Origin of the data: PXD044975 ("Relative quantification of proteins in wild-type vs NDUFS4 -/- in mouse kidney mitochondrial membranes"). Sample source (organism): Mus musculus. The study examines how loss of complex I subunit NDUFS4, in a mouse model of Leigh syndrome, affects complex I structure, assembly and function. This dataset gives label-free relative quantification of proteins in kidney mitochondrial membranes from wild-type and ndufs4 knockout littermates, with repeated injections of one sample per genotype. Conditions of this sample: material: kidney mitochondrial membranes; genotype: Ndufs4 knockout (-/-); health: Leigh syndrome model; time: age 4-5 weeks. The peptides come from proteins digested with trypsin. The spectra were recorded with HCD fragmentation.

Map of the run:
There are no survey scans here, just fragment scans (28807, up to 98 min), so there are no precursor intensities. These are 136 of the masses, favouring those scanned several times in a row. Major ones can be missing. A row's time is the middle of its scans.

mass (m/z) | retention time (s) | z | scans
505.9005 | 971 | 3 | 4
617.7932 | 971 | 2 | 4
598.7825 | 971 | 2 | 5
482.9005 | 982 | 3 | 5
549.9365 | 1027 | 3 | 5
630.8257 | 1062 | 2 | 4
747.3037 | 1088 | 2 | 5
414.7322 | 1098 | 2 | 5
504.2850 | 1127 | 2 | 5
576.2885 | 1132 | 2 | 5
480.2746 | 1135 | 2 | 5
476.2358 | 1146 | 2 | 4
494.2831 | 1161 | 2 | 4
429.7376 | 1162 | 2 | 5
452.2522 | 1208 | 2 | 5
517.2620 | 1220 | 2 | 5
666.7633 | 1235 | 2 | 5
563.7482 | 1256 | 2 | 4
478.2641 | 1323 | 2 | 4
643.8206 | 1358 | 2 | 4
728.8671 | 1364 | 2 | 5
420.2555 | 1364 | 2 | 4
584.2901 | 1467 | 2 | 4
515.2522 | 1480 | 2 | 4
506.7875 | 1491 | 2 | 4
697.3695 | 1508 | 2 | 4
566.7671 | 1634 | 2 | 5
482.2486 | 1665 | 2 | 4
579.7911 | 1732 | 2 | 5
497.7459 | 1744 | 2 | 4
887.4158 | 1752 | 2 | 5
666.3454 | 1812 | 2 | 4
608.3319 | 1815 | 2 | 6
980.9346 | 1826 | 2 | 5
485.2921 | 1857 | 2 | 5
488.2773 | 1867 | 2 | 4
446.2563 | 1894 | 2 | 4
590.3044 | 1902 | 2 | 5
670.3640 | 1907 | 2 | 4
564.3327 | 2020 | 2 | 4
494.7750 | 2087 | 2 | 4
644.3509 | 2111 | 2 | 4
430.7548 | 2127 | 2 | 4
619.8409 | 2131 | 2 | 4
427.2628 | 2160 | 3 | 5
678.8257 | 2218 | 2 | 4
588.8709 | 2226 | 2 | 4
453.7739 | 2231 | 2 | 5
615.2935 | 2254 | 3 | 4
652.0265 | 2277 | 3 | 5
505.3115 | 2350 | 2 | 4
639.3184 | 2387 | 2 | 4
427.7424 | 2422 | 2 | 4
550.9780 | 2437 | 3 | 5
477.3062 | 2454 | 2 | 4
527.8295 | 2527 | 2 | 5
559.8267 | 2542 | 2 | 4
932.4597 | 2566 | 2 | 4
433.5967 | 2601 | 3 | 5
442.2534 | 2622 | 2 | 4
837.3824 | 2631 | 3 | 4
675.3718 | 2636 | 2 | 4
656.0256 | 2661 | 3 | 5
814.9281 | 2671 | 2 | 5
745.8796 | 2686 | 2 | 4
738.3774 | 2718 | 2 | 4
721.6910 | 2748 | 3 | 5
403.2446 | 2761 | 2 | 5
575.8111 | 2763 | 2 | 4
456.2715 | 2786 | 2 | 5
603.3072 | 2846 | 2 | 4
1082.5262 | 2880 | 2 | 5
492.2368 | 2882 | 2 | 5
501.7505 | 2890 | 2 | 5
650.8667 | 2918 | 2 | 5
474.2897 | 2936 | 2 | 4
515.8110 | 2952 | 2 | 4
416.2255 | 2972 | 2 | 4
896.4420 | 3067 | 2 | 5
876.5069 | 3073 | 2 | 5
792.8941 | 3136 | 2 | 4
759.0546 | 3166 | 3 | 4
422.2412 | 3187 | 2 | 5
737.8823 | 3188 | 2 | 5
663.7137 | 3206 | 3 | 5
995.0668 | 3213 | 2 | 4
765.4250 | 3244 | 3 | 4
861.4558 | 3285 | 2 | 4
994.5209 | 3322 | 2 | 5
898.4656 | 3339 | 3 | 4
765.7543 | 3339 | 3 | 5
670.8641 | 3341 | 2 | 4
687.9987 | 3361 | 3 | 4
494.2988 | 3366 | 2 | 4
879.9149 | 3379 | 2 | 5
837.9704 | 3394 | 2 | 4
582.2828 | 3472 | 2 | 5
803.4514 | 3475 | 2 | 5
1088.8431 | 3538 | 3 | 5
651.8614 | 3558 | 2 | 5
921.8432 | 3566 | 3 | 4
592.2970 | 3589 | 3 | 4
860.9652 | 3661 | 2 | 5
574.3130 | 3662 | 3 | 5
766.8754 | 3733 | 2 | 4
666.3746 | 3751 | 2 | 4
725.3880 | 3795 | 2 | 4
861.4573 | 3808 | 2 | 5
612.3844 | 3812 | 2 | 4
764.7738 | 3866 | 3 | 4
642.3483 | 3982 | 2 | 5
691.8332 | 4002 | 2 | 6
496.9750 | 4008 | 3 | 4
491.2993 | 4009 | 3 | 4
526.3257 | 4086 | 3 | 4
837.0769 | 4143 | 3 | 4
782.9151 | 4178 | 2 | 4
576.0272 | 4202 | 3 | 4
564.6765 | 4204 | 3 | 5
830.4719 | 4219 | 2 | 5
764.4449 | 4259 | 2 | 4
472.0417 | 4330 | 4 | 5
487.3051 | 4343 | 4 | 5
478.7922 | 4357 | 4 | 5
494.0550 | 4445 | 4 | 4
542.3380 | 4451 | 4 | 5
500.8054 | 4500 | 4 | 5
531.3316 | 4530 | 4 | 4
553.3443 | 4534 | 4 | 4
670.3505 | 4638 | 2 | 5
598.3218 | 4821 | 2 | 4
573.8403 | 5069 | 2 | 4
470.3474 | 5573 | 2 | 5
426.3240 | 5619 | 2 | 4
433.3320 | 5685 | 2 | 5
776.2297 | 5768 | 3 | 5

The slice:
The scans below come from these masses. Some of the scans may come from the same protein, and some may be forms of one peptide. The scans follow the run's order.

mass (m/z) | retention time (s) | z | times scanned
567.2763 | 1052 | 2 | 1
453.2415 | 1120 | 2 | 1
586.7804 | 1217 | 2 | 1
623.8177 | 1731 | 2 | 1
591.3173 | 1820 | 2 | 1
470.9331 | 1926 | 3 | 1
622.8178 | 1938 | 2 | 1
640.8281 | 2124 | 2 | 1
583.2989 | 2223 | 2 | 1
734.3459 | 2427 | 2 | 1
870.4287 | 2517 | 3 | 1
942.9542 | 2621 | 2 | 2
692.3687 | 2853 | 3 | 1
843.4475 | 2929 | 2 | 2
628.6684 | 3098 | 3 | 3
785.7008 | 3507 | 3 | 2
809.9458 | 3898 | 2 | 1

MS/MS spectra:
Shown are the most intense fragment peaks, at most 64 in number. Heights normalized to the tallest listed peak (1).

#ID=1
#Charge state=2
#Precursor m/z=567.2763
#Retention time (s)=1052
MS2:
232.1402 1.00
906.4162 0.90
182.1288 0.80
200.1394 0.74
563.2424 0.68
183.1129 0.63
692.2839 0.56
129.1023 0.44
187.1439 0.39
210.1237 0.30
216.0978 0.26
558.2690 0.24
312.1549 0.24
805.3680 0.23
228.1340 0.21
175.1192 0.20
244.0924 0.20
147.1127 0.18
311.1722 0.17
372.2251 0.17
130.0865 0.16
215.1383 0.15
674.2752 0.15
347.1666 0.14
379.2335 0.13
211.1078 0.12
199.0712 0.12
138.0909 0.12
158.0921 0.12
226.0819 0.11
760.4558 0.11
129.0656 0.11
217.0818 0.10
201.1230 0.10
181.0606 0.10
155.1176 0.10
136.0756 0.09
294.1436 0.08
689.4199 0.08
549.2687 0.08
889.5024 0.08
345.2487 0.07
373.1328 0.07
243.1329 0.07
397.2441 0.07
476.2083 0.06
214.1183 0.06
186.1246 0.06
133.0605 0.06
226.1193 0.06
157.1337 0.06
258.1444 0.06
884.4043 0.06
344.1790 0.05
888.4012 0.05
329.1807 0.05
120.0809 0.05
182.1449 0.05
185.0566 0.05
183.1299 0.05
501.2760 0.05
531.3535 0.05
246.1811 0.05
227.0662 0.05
Rank 1: QVTLESEDGR
Confidence: secure, 99%
Explained peaks: {"y1+": 175.1192, "y2+": 232.1402, "y3+": 347.1666, "y4+": 476.2083, "y5+": 563.2424, "y6+": 692.2839, "y7+": 805.3680, "y8+": 906.4162, "b2+": 228.1340, "b3+": 329.1807, "y1-NH3+": 158.0921, "y6-H2O+": 674.2752, "y8-H2O+": 888.4012, "b2-H2O+": 210.1237, "b2-NH3+": 211.1078, "b3-H2O+": 311.1722, "b3-NH3+": 312.1549, "b8-H2O+": 884.4043, "a2+": 200.1394, "parent-H2O++": 558.2690, "int VT-H2O": 183.1129, "int TL-CO": 187.1439, "int ES-H2O": 199.0712, "int VT": 201.1230, "int TL": 215.1383, "int ES": 217.0818, "int LE": 243.1329, "int TLE": 344.1790}

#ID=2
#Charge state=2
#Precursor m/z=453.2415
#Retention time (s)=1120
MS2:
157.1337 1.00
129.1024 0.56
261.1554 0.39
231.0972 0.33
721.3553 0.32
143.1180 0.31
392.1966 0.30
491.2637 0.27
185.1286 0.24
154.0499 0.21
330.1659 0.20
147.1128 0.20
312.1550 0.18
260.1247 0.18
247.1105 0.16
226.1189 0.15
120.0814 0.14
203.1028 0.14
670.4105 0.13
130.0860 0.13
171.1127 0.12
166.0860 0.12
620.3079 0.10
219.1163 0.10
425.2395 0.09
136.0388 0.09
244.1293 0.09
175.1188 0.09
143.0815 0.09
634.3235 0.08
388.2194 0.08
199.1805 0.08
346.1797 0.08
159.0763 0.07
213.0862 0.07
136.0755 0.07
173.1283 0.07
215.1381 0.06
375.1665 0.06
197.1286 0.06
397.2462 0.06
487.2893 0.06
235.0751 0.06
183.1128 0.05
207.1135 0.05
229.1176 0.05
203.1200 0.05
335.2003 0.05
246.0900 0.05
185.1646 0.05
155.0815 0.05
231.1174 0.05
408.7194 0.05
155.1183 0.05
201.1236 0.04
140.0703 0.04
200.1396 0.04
Rank 1: ALTEVMNK
Confidence: secure, 99%
Explained peaks: {"y1+": 147.1128, "y2+": 261.1554, "y3+": 392.1966, "y4+": 491.2637, "y5+": 620.3079, "y6+": 721.3553, "b2+": 185.1286, "y1-H2O+": 129.1024, "y1-NH3+": 130.0860, "y2-NH3+": 244.1293, "y3-NH3+": 375.1665, "y7-H2O++": 408.7194, "a2+": 157.1337, "int TEV-H2O": 312.1550, "int TEV": 330.1659}

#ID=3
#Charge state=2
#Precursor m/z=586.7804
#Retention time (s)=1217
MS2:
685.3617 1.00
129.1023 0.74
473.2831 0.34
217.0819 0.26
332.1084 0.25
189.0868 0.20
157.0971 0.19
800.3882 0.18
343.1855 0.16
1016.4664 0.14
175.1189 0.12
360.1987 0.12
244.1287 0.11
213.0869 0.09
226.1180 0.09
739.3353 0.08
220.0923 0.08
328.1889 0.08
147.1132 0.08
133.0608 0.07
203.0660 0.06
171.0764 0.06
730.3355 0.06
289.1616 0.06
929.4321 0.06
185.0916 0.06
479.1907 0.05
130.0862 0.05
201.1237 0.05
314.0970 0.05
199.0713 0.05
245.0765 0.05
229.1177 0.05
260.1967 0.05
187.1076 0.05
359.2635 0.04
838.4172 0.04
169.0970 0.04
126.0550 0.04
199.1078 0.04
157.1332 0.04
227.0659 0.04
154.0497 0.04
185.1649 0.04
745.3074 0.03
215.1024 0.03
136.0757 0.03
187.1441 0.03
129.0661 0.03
Rank 1: GVSEDPDLANR
Confidence: secure, 99%
Explained peaks: {"y1+": 175.1189, "y2+": 289.1616, "y3+": 360.1987, "y4+": 473.2831, "y6+": 685.3617, "y6++": 343.1855, "y7+": 800.3882, "y8+": 929.4321, "y9+": 1016.4664, "b2+": 157.0971, "b3+": 244.1287, "b3-H2O+": 226.1180, "a2+": 129.1023, "int VS-H2O": 169.0970, "int DP-CO": 185.0916, "int VS": 187.1076, "int SE-CO": 189.0868, "int SE-H2O": 199.0713, "int DL-CO": 201.1237, "int DP": 213.0869, "int SE": 217.0819, "int ED-H2O": 227.0659, "int DL": 229.1177, "int ED": 245.0765, "int SED-H2O": 314.0970, "int SED": 332.1084}

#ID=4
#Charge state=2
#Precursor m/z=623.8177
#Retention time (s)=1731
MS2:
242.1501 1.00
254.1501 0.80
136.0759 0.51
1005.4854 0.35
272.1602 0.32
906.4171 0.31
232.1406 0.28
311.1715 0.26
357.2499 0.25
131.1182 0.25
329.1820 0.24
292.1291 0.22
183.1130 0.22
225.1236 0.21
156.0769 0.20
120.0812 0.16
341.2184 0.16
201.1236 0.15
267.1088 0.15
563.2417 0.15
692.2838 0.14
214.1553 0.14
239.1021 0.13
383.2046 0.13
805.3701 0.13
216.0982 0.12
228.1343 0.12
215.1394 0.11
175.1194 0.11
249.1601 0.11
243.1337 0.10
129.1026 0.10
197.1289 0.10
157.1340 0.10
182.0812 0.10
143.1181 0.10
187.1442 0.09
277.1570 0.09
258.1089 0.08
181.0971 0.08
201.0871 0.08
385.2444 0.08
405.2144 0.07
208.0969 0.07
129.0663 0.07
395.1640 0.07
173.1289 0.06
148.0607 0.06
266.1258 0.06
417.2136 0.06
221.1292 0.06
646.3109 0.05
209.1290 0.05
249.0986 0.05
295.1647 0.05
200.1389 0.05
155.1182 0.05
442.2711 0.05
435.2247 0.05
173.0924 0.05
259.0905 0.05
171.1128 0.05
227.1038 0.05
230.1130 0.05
Compared with scan 1, this peptide measures about 113.08 Da heavier. The peaks in common include that scan's y1+, y2+, y5+, y6+, y7+ and y8+. Moved by the same mass: that scan's b2+ to 341.2184 (b3+ here), b3+ to 442.2711 (b4+ here).
Rank 1: LQVTLESEDGR
Confidence: secure, 99%
Explained peaks: {"y1+": 175.1194, "y2+": 232.1406, "y5+": 563.2417, "y6+": 692.2838, "y7+": 805.3701, "y8+": 906.4171, "y9+": 1005.4854, "b2+": 242.1501, "b3+": 341.2184, "b4+": 442.2711, "b2-NH3+": 225.1236, "a2+": 214.1553, "int QVT-H2O": 311.1715, "int QVT": 329.1820}

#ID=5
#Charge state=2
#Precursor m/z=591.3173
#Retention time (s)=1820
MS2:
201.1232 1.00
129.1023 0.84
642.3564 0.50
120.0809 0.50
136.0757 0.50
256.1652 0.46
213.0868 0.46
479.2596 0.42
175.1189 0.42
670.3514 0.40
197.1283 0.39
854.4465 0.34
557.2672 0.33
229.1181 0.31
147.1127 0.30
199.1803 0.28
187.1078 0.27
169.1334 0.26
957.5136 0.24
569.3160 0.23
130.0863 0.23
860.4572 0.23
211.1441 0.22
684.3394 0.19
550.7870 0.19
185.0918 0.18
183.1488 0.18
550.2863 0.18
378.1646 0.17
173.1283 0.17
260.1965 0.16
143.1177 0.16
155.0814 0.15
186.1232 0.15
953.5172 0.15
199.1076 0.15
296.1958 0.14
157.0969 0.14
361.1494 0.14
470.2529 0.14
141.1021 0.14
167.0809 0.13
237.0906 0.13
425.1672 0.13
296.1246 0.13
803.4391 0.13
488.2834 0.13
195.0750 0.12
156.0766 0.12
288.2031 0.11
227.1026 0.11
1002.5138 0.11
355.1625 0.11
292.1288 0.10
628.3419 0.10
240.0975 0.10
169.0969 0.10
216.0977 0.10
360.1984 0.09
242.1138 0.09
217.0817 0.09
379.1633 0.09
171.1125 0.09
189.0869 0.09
Rank 1: DIVGLDSGHIR
Confidence: secure, 99%
Explained peaks: {"y1+": 175.1189, "y2+": 288.2031, "y5+": 569.3160, "y6+": 684.3394, "y8+": 854.4465, "y9+": 953.5172, "b2+": 229.1181, "a2+": 201.1232}

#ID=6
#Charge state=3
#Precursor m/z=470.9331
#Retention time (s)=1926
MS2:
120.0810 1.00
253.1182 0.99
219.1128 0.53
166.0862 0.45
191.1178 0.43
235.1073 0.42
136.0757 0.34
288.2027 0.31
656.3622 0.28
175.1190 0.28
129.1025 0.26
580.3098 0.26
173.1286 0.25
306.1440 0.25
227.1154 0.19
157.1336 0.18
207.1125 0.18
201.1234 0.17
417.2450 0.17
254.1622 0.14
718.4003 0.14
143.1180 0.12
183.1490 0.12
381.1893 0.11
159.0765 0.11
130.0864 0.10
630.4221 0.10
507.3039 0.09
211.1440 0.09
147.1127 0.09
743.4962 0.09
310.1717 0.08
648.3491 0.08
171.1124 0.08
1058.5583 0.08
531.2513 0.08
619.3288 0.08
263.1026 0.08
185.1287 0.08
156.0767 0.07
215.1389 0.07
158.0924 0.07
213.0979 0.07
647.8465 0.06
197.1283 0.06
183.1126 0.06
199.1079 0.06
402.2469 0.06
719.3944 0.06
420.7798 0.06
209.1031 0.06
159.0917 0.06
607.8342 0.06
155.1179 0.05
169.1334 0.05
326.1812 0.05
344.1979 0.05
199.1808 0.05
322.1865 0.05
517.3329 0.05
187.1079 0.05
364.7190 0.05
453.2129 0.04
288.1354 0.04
Rank 1: VPRPGPNIYELR
Confidence: secure, 99%
Explained peaks: {"y1+": 175.1190, "y2+": 288.2027, "y3+": 417.2450, "y4+": 580.3098, "y9+": 1058.5583, "y10++": 607.8342, "y11++": 656.3622, "b2+": 197.1283, "b5+": 507.3039, "b7+": 718.4003, "y1-NH3+": 158.0924, "y11-NH3++": 647.8465, "a2+": 169.1334, "int PRPGPN": 619.3288, "imm(Y)": 136.0757, "y11-NH3++ M+1": 648.3491}

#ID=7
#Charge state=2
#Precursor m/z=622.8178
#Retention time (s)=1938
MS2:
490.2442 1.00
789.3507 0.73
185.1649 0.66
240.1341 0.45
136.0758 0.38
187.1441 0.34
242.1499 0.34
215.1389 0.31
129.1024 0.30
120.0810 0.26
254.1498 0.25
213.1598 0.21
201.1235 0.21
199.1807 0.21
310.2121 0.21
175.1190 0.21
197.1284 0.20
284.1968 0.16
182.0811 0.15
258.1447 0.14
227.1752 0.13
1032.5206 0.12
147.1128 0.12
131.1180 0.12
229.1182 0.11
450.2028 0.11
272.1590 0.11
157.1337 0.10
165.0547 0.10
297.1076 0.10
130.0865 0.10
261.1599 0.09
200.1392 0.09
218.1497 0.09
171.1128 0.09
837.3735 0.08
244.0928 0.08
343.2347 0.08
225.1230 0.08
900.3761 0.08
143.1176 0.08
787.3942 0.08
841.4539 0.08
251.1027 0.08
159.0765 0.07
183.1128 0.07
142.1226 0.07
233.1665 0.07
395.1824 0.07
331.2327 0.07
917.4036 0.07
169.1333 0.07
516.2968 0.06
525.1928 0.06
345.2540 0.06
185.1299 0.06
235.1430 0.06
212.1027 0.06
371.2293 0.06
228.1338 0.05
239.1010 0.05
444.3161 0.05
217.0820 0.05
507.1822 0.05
Rank 1: LTIQPSDPMSR
Confidence: secure, 99%
Explained peaks: {"y1+": 175.1190, "y4+": 490.2442, "y7+": 789.3507, "y7++": 395.1824, "b2+": 215.1389, "y8-H2O++": 450.2028, "b2-H2O+": 197.1284, "b3-H2O+": 310.2121, "a2+": 187.1441}

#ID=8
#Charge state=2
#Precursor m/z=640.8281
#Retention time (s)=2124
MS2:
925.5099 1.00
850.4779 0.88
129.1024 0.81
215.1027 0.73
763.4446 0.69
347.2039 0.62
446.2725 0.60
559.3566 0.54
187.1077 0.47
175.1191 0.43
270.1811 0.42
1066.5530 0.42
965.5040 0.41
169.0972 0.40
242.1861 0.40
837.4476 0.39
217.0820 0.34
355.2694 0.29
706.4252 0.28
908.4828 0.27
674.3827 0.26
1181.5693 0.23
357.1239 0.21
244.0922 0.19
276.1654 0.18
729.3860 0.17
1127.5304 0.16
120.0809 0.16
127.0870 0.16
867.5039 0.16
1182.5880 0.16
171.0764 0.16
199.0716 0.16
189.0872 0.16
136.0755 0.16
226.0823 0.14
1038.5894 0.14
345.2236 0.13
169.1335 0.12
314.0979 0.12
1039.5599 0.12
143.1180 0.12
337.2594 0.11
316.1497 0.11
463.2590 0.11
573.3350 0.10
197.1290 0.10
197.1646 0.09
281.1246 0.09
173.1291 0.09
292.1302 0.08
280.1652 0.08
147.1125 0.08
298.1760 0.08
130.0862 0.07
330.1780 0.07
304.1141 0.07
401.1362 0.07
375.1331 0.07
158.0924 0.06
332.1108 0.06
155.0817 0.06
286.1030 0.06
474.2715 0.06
Rank 1: VDTDSGFLVATR
Confidence: secure, 99%
Explained peaks: {"y1+": 175.1191, "y2+": 276.1654, "y3+": 347.2039, "y4+": 446.2725, "y5+": 559.3566, "y6+": 706.4252, "y7+": 763.4446, "y8+": 850.4779, "y9+": 965.5040, "y10+": 1066.5530, "y11+": 1181.5693, "b2+": 215.1027, "b3+": 316.1497, "y1-NH3+": 158.0924, "y3-NH3+": 330.1780, "a2+": 187.1077, "int DT-CO": 189.0872, "int DT-H2O": 199.0716, "int DT": 217.0820, "int TDS-H2O": 286.1030, "int SGF": 292.1302, "int TDS": 304.1141, "int DTD-H2O": 314.0979, "int DTD": 332.1108, "imm(F)": 120.0809}

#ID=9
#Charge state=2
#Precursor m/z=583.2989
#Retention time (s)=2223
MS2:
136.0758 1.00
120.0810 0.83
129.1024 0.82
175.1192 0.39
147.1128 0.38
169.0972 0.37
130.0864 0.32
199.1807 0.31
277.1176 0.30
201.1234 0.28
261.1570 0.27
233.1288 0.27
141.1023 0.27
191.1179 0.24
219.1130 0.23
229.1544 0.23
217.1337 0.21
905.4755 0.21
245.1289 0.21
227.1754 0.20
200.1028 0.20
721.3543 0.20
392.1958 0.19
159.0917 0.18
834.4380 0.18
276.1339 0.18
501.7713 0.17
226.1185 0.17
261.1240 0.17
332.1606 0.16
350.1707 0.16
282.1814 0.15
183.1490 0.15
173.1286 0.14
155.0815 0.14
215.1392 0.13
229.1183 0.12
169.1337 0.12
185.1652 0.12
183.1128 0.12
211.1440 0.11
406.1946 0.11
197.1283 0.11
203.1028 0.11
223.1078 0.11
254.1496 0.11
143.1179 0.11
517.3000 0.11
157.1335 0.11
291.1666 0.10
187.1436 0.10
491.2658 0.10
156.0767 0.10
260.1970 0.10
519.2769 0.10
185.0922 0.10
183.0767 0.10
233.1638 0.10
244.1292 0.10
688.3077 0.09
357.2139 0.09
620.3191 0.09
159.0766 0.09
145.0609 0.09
Relative to scan 2, the neutral mass is about 260.11 Da heavier. Shared peaks include scan 2's y1+, y2+, y3+, y4+ and y6+.
Rank 1: YPALTEVMNK
Confidence: secure, 99%
Explained peaks: {"y1+": 147.1128, "y2+": 261.1570, "y3+": 392.1958, "y4+": 491.2658, "y6+": 721.3543, "y7+": 834.4380, "y8+": 905.4755, "y9++": 501.7713, "b2+": 261.1240, "b3+": 332.1606, "y1-H2O+": 129.1024, "y1-NH3+": 130.0864, "y2-NH3+": 244.1292, "a2+": 233.1288, "int PAL": 282.1814, "imm(Y)": 136.0758}

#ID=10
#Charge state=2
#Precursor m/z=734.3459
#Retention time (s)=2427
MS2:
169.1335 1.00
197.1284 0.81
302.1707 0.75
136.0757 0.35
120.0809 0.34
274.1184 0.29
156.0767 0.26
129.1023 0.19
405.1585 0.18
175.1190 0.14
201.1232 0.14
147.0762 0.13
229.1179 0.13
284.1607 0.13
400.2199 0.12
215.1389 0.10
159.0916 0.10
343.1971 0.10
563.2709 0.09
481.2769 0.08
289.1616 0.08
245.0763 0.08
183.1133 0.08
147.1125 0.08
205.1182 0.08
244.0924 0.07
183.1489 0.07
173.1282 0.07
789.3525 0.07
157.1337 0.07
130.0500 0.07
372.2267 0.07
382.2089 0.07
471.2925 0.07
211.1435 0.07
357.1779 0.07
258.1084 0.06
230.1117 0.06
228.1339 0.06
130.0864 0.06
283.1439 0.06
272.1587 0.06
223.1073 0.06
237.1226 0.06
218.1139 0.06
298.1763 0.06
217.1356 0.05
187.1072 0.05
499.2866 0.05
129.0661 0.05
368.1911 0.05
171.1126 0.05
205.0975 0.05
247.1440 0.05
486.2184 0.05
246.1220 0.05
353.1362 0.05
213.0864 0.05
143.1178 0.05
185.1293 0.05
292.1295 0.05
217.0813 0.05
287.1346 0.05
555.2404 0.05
Rank 1: LDQESYETSIPVS
Confidence: favoured, 80%
Explained peaks: {"y2+": 205.1182, "y3+": 302.1707, "b2+": 229.1179, "b3+": 357.1779, "b4+": 486.2184, "y2-H2O+": 187.1072, "y3-H2O+": 284.1607, "b5-H2O+": 555.2404, "a2+": 201.1232, "int SIP": 298.1763, "imm(Y)": 136.0757}

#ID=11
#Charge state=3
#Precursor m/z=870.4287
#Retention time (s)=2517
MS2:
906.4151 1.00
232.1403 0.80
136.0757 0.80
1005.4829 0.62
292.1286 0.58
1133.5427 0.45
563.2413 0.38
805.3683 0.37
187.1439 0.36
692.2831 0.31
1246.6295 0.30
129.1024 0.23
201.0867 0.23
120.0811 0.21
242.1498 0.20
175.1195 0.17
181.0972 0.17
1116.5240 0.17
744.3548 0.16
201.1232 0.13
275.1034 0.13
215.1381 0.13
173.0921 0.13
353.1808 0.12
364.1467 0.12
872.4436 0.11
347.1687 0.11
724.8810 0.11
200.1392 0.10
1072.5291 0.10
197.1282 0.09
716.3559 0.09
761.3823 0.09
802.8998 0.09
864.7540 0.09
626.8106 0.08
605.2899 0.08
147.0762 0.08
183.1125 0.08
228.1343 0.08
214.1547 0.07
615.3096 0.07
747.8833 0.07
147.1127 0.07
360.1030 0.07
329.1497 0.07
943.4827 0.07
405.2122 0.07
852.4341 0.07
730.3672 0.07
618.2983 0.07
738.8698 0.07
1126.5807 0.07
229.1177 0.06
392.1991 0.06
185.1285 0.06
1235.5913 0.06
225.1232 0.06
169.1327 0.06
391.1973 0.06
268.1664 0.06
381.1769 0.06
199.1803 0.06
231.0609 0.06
Against scan 4, the neutral mass is about 1362.64 Da heavier. Shared peaks include that scan's y1+, y2+, y5+, y6+, y7+, y8+ and y9+.
Rank 1: TLDREEKAEYQLQVTLESEDGR
Confidence: secure, 99%
Explained peaks: {"y1+": 175.1195, "y2+": 232.1403, "y3+": 347.1687, "y5+": 563.2413, "y6+": 692.2831, "y7+": 805.3683, "y8+": 906.4151, "y9+": 1005.4829, "y10+": 1133.5427, "y11+": 1246.6295, "b2+": 215.1381, "b5+": 615.3096, "b6+": 744.3548, "b7+": 872.4436, "b8+": 943.4827, "b9+": 1072.5291, "b10+": 1235.5913, "b10++": 618.2983, "b12++": 738.8698, "b13++": 802.8998, "b14++": 852.4341, "y10-NH3+": 1116.5240, "b2-H2O+": 197.1282, "a2+": 187.1439, "a6+": 716.3559, "parent-NH3+++": 864.7540, "int AE-CO": 173.0921, "int VT-H2O": 183.1125, "int KA": 200.1392, "int AE": 201.0867, "int VT": 201.1232, "int QL-CO": 214.1547, "int QV": 228.1343, "int LD": 229.1177, "int QL": 242.1498, "int YQ": 292.1286, "int YQL": 405.2122, "imm(Y)": 136.0757}

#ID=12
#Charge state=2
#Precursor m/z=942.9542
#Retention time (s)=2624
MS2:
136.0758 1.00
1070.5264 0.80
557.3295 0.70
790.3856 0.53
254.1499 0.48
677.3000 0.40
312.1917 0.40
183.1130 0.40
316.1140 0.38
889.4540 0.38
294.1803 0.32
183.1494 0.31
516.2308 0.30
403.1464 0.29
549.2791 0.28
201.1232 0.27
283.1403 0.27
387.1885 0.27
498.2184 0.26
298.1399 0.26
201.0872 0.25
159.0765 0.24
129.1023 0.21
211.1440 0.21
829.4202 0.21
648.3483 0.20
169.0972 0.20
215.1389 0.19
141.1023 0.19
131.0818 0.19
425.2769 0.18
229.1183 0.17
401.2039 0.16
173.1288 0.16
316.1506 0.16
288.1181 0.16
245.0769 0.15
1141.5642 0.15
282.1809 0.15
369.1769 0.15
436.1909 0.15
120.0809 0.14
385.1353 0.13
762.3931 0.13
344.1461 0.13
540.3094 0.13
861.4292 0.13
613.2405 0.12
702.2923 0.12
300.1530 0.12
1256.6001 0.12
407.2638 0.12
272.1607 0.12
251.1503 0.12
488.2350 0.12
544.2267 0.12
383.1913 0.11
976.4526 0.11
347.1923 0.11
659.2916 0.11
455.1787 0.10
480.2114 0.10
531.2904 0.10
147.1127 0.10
Rank 1: LSAEDLDAPGSPNSHIVY
Confidence: secure, 99%
Explained peaks: {"y4+": 531.2904, "y7+": 829.4202, "y10+": 1070.5264, "y11+": 1141.5642, "y12+": 1256.6001, "b2+": 201.1232, "b3+": 272.1607, "b4+": 401.2039, "b5+": 516.2308, "b2-H2O+": 183.1130, "b3-H2O+": 254.1499, "b4-H2O+": 383.1913, "b5-H2O+": 498.2184, "a2+": 173.1288, "a5+": 488.2350, "int SAE": 288.1181, "int LDA": 300.1530, "int AED": 316.1140, "int DLD": 344.1461, "int SAED": 403.1464, "int PNSH": 436.1909, "int PNSHI": 549.2791, "int PNSHIV": 648.3483, "imm(Y)": 136.0758}

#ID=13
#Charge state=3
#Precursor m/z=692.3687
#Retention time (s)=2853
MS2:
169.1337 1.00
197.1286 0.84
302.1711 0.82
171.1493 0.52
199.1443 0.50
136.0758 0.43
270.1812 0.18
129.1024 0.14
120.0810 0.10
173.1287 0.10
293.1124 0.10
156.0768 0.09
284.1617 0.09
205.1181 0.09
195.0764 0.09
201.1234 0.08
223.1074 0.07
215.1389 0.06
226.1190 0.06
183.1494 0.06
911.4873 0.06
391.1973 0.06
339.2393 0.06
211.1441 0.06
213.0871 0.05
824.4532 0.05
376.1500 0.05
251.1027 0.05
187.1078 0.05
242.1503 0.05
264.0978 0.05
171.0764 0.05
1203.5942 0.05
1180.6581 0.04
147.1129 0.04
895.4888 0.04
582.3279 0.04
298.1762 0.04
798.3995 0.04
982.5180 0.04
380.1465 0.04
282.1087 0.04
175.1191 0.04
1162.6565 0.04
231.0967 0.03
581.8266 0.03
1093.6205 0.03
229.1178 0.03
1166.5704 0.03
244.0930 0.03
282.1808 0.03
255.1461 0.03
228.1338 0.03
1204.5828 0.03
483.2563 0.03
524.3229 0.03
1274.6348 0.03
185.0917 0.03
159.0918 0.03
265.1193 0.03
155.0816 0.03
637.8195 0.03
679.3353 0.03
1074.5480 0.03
Rank 1: VVAPLKLDQESYETSIPVS
Confidence: probable, 90%
Explained peaks: {"y2+": 205.1181, "y3+": 302.1711, "y14++": 798.3995, "b2+": 199.1443, "b3+": 270.1812, "b10+": 1093.6205, "b11+": 1180.6581, "y2-H2O+": 187.1078, "y3-H2O+": 284.1617, "b11-H2O+": 1162.6565, "b11-H2O++": 581.8266, "a2+": 171.1493, "int PV-CO": 169.1337, "int SI-CO": 173.1287, "int PL-CO": 183.1494, "int PV": 197.1286, "int SI": 201.1234, "int PL": 211.1441, "int ET-H2O": 213.0871, "int SY-CO": 223.1074, "int LD": 229.1178, "int ET": 231.0967, "int DQ": 244.0930, "int SY": 251.1027, "int YE-CO": 265.1193, "int APL": 282.1808, "int YE": 293.1124, "int SIP": 298.1762, "int PLK": 339.2393, "int ESY": 380.1465, "imm(Y)": 136.0758, "b11-H2O++ M+1": 582.3279}

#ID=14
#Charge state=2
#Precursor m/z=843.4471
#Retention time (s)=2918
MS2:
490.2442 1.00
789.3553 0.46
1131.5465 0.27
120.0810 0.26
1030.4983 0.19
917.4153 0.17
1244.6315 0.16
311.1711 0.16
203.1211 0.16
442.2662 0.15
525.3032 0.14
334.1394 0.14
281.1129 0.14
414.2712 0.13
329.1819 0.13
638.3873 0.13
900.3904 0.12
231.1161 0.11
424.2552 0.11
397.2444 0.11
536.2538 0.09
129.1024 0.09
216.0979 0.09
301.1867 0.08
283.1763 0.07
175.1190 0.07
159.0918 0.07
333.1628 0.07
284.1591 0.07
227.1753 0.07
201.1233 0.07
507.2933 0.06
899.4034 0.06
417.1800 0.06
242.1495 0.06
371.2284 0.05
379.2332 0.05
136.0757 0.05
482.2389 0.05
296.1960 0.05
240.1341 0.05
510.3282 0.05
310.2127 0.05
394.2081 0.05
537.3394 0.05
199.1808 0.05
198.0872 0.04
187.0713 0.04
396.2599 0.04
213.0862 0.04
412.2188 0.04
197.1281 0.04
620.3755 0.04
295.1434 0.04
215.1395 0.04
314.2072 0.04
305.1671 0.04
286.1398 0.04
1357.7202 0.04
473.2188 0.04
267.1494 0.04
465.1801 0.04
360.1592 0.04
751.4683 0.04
Relative to scan 7, this peptide measures about 441.26 Da heavier. The peaks in common include that scan's y1+, y4+ and y7+.
Rank 1: AGSLLLTIQPSDPMSR
Confidence: secure, 99%
Explained peaks: {"y1+": 175.1190, "y4+": 490.2442, "y7+": 789.3553, "y8+": 917.4153, "y9+": 1030.4983, "y10+": 1131.5465, "y11+": 1244.6315, "y12+": 1357.7202, "b3+": 216.0979, "b4+": 329.1819, "b5+": 442.2662, "y4-NH3+": 473.2188, "y8-H2O+": 899.4034, "y8-NH3+": 900.3904, "b3-H2O+": 198.0872, "b4-H2O+": 311.1711, "b5-H2O+": 424.2552, "b6-H2O+": 537.3394, "b7-H2O+": 638.3873, "b8-H2O+": 751.4683, "a4+": 301.1867, "a5+": 414.2712, "int LT-H2O": 197.1281, "int LL-CO": 199.1808, "int SL": 201.1233, "int DP": 213.0862, "int LT": 215.1395, "int LL": 227.1753, "int IQ": 242.1495, "int SLL-H2O": 296.1960, "int SLL": 314.2072, "int GSLL": 371.2284}

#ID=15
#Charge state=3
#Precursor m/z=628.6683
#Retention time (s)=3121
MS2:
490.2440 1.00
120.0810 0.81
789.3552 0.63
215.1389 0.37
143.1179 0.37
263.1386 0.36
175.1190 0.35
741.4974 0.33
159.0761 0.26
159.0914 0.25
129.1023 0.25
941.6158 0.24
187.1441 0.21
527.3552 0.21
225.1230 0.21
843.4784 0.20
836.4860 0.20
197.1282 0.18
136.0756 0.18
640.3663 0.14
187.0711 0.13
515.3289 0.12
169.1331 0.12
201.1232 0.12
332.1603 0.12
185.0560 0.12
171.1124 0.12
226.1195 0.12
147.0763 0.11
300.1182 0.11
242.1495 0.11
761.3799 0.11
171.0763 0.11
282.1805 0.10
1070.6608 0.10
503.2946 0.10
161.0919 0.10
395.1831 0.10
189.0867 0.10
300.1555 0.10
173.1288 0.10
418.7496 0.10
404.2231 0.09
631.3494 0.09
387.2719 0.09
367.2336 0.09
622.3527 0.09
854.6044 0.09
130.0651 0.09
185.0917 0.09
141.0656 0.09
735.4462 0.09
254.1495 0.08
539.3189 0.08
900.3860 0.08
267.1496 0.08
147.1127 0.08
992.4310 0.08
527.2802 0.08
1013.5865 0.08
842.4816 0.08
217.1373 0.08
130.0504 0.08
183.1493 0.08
Relative to scan 14, the neutral mass is about 198.10 Da heavier. Recurring here: scan 14's y1+, y4+ and y7+. Shifted by that mass: scan 14's b4+ to 527.2802 (b6+ here), b5+ to 640.3663 (b7+ here).
Rank 1: TPAGSLLLTIQPSDPMSR
Confidence: probable, 90%
Explained peaks: {"y1+": 175.1190, "y4+": 490.2440, "y7+": 789.3552, "y7++": 395.1831, "b6+": 527.2802, "b7+": 640.3663, "y8-NH3+": 900.3860, "b7-H2O+": 622.3527, "b8-H2O+": 735.4462, "b9-H2O+": 836.4860, "a2+": 171.1124, "a3+": 242.1495, "int PAG": 226.1195, "int PSD": 300.1182, "int PAGSLL": 539.3189}

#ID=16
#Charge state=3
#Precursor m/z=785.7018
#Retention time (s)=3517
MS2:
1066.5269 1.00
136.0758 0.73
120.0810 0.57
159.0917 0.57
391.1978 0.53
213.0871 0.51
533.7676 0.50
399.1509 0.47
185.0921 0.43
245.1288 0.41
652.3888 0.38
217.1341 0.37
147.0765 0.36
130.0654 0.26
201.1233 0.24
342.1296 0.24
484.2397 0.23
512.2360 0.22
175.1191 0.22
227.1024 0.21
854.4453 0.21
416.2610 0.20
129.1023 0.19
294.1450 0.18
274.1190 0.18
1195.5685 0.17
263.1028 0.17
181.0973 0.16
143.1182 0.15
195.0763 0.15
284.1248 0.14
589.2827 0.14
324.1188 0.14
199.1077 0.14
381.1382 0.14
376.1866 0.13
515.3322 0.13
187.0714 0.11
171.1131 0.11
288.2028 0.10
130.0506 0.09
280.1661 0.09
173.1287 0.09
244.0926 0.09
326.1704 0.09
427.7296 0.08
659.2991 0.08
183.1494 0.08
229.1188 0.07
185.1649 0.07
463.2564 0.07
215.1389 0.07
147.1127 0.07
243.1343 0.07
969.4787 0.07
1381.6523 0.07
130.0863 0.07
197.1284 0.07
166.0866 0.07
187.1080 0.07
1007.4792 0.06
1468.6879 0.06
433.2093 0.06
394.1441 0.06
Rank 1: DPEGIFDLSWEPDSDHVQLR
Confidence: secure, 99%
Explained peaks: {"y1+": 175.1191, "y2+": 288.2028, "y3+": 416.2610, "y4+": 515.3322, "y5+": 652.3888, "y7+": 854.4453, "y7++": 427.7296, "y8+": 969.4787, "y9+": 1066.5269, "y9++": 533.7676, "y10+": 1195.5685, "y11+": 1381.6523, "y12+": 1468.6879, "y17++": 1007.4792, "b2+": 213.0871, "b3+": 342.1296, "b4+": 399.1509, "b5+": 512.2360, "b6+": 659.2991, "y10-H2O++": 589.2827, "b2-H2O+": 195.0763, "b3-H2O+": 324.1188, "b4-H2O+": 381.1382, "a2+": 185.0921, "a5+": 484.2397, "int GI-CO": 143.1182, "int GI": 171.1131, "int LS-CO": 173.1287, "int EG": 187.0714, "int PE-CO": 199.1077, "int LS": 201.1233, "int PE": 227.1024, "int DL": 229.1188, "int FD": 263.1028, "int SW": 274.1190, "int PEG": 284.1248, "int IFD": 376.1866, "int GIFD": 433.2093, "imm(F)": 120.0810, "imm(W)": 159.0917}

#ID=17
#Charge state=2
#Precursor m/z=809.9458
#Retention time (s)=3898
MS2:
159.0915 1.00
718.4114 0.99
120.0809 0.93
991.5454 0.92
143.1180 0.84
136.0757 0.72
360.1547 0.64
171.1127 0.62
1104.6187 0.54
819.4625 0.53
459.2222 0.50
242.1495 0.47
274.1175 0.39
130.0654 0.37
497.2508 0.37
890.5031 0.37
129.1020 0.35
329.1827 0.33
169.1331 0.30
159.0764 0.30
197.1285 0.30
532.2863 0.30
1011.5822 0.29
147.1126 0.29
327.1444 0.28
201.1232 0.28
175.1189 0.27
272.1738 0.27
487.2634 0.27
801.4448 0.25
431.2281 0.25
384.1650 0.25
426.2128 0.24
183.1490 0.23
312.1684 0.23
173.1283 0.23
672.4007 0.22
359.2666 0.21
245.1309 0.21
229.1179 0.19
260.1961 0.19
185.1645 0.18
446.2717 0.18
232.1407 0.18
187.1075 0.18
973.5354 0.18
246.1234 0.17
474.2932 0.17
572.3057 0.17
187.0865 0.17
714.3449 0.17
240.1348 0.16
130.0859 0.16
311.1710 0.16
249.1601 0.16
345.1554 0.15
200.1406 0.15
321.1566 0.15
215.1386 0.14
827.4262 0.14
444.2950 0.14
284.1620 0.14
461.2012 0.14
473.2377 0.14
Rank 1: GIASWITATPFDVIK
Confidence: secure, 99%
Explained peaks: {"y1+": 147.1126, "y2+": 260.1961, "y3+": 359.2666, "y4+": 474.2932, "y6+": 718.4114, "y7+": 819.4625, "y8+": 890.5031, "y9+": 991.5454, "y10+": 1104.6187, "b2+": 171.1127, "b3+": 242.1495, "b4+": 329.1827, "y1-H2O+": 129.1020, "y1-NH3+": 130.0859, "y9-H2O+": 973.5354, "y9-H2O++": 487.2634, "b4-H2O+": 311.1710, "b5-H2O+": 497.2508, "a2+": 143.1180, "int AS": 159.0764, "int IT-H2O": 197.1285, "int IT": 215.1386, "int SW-CO": 246.1234, "int SW": 274.1175, "int ASW-H2O": 327.1444, "int ASW": 345.1554, "int PFD": 360.1547, "int PFDV": 459.2222, "int TPFD": 461.2012, "int PFDVI": 572.3057, "imm(F)": 120.0809, "imm(W)": 159.0915}

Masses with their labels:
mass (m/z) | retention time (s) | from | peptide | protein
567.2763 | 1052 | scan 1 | QVTLESEDGR | Cdh16
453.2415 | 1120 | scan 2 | ALTEVMNK | Nipsnap2
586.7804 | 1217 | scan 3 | GVSEDPDLANR | Cdh16
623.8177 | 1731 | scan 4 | LQVTLESEDGR | Cdh16
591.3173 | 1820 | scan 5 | DIVGLDSGHIR | Tst
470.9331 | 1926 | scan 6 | VPRPGPNIYELR | Nipsnap2
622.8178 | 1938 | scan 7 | LTIQPSDPMSR | Cdh16
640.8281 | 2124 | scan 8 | VDTDSGFLVATR | Cdh16
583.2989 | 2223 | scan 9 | YPALTEVMNK | Nipsnap2
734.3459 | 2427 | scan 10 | LDQESYETSIPVS (uncertain) | Cdh16, if the peptide is right
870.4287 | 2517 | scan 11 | TLDREEKAEYQLQVTLESEDGR | Cdh16
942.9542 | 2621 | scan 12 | LSAEDLDAPGSPNSHIVY | Cdh16
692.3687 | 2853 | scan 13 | VVAPLKLDQESYETSIPVS | Cdh16
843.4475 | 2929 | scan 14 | AGSLLLTIQPSDPMSR | Cdh16
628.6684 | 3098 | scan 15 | TPAGSLLLTIQPSDPMSR | Cdh16
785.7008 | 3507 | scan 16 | DPEGIFDLSWEPDSDHVQLR | Cdh16
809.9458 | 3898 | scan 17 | GIASWITATPFDVIK | Slc25a45

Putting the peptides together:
- Scans 1, 3, 4, 7, 8, 11, 12, 13, 14, 15 and 16: 11 peptides of Cadherin-16 (Cdh16, O88338). These scans cover residues 73-106, 360-377, 496-515, 560-596 and 690-700 of its 830 residues. Scan 10 may belong here too.
- Scans 2, 6 and 9: 3 peptides of Protein NipSnap homolog 2 (Nipsnap2, O55126). These scans cover residues 129-138 and 174-185 of its 281 residues.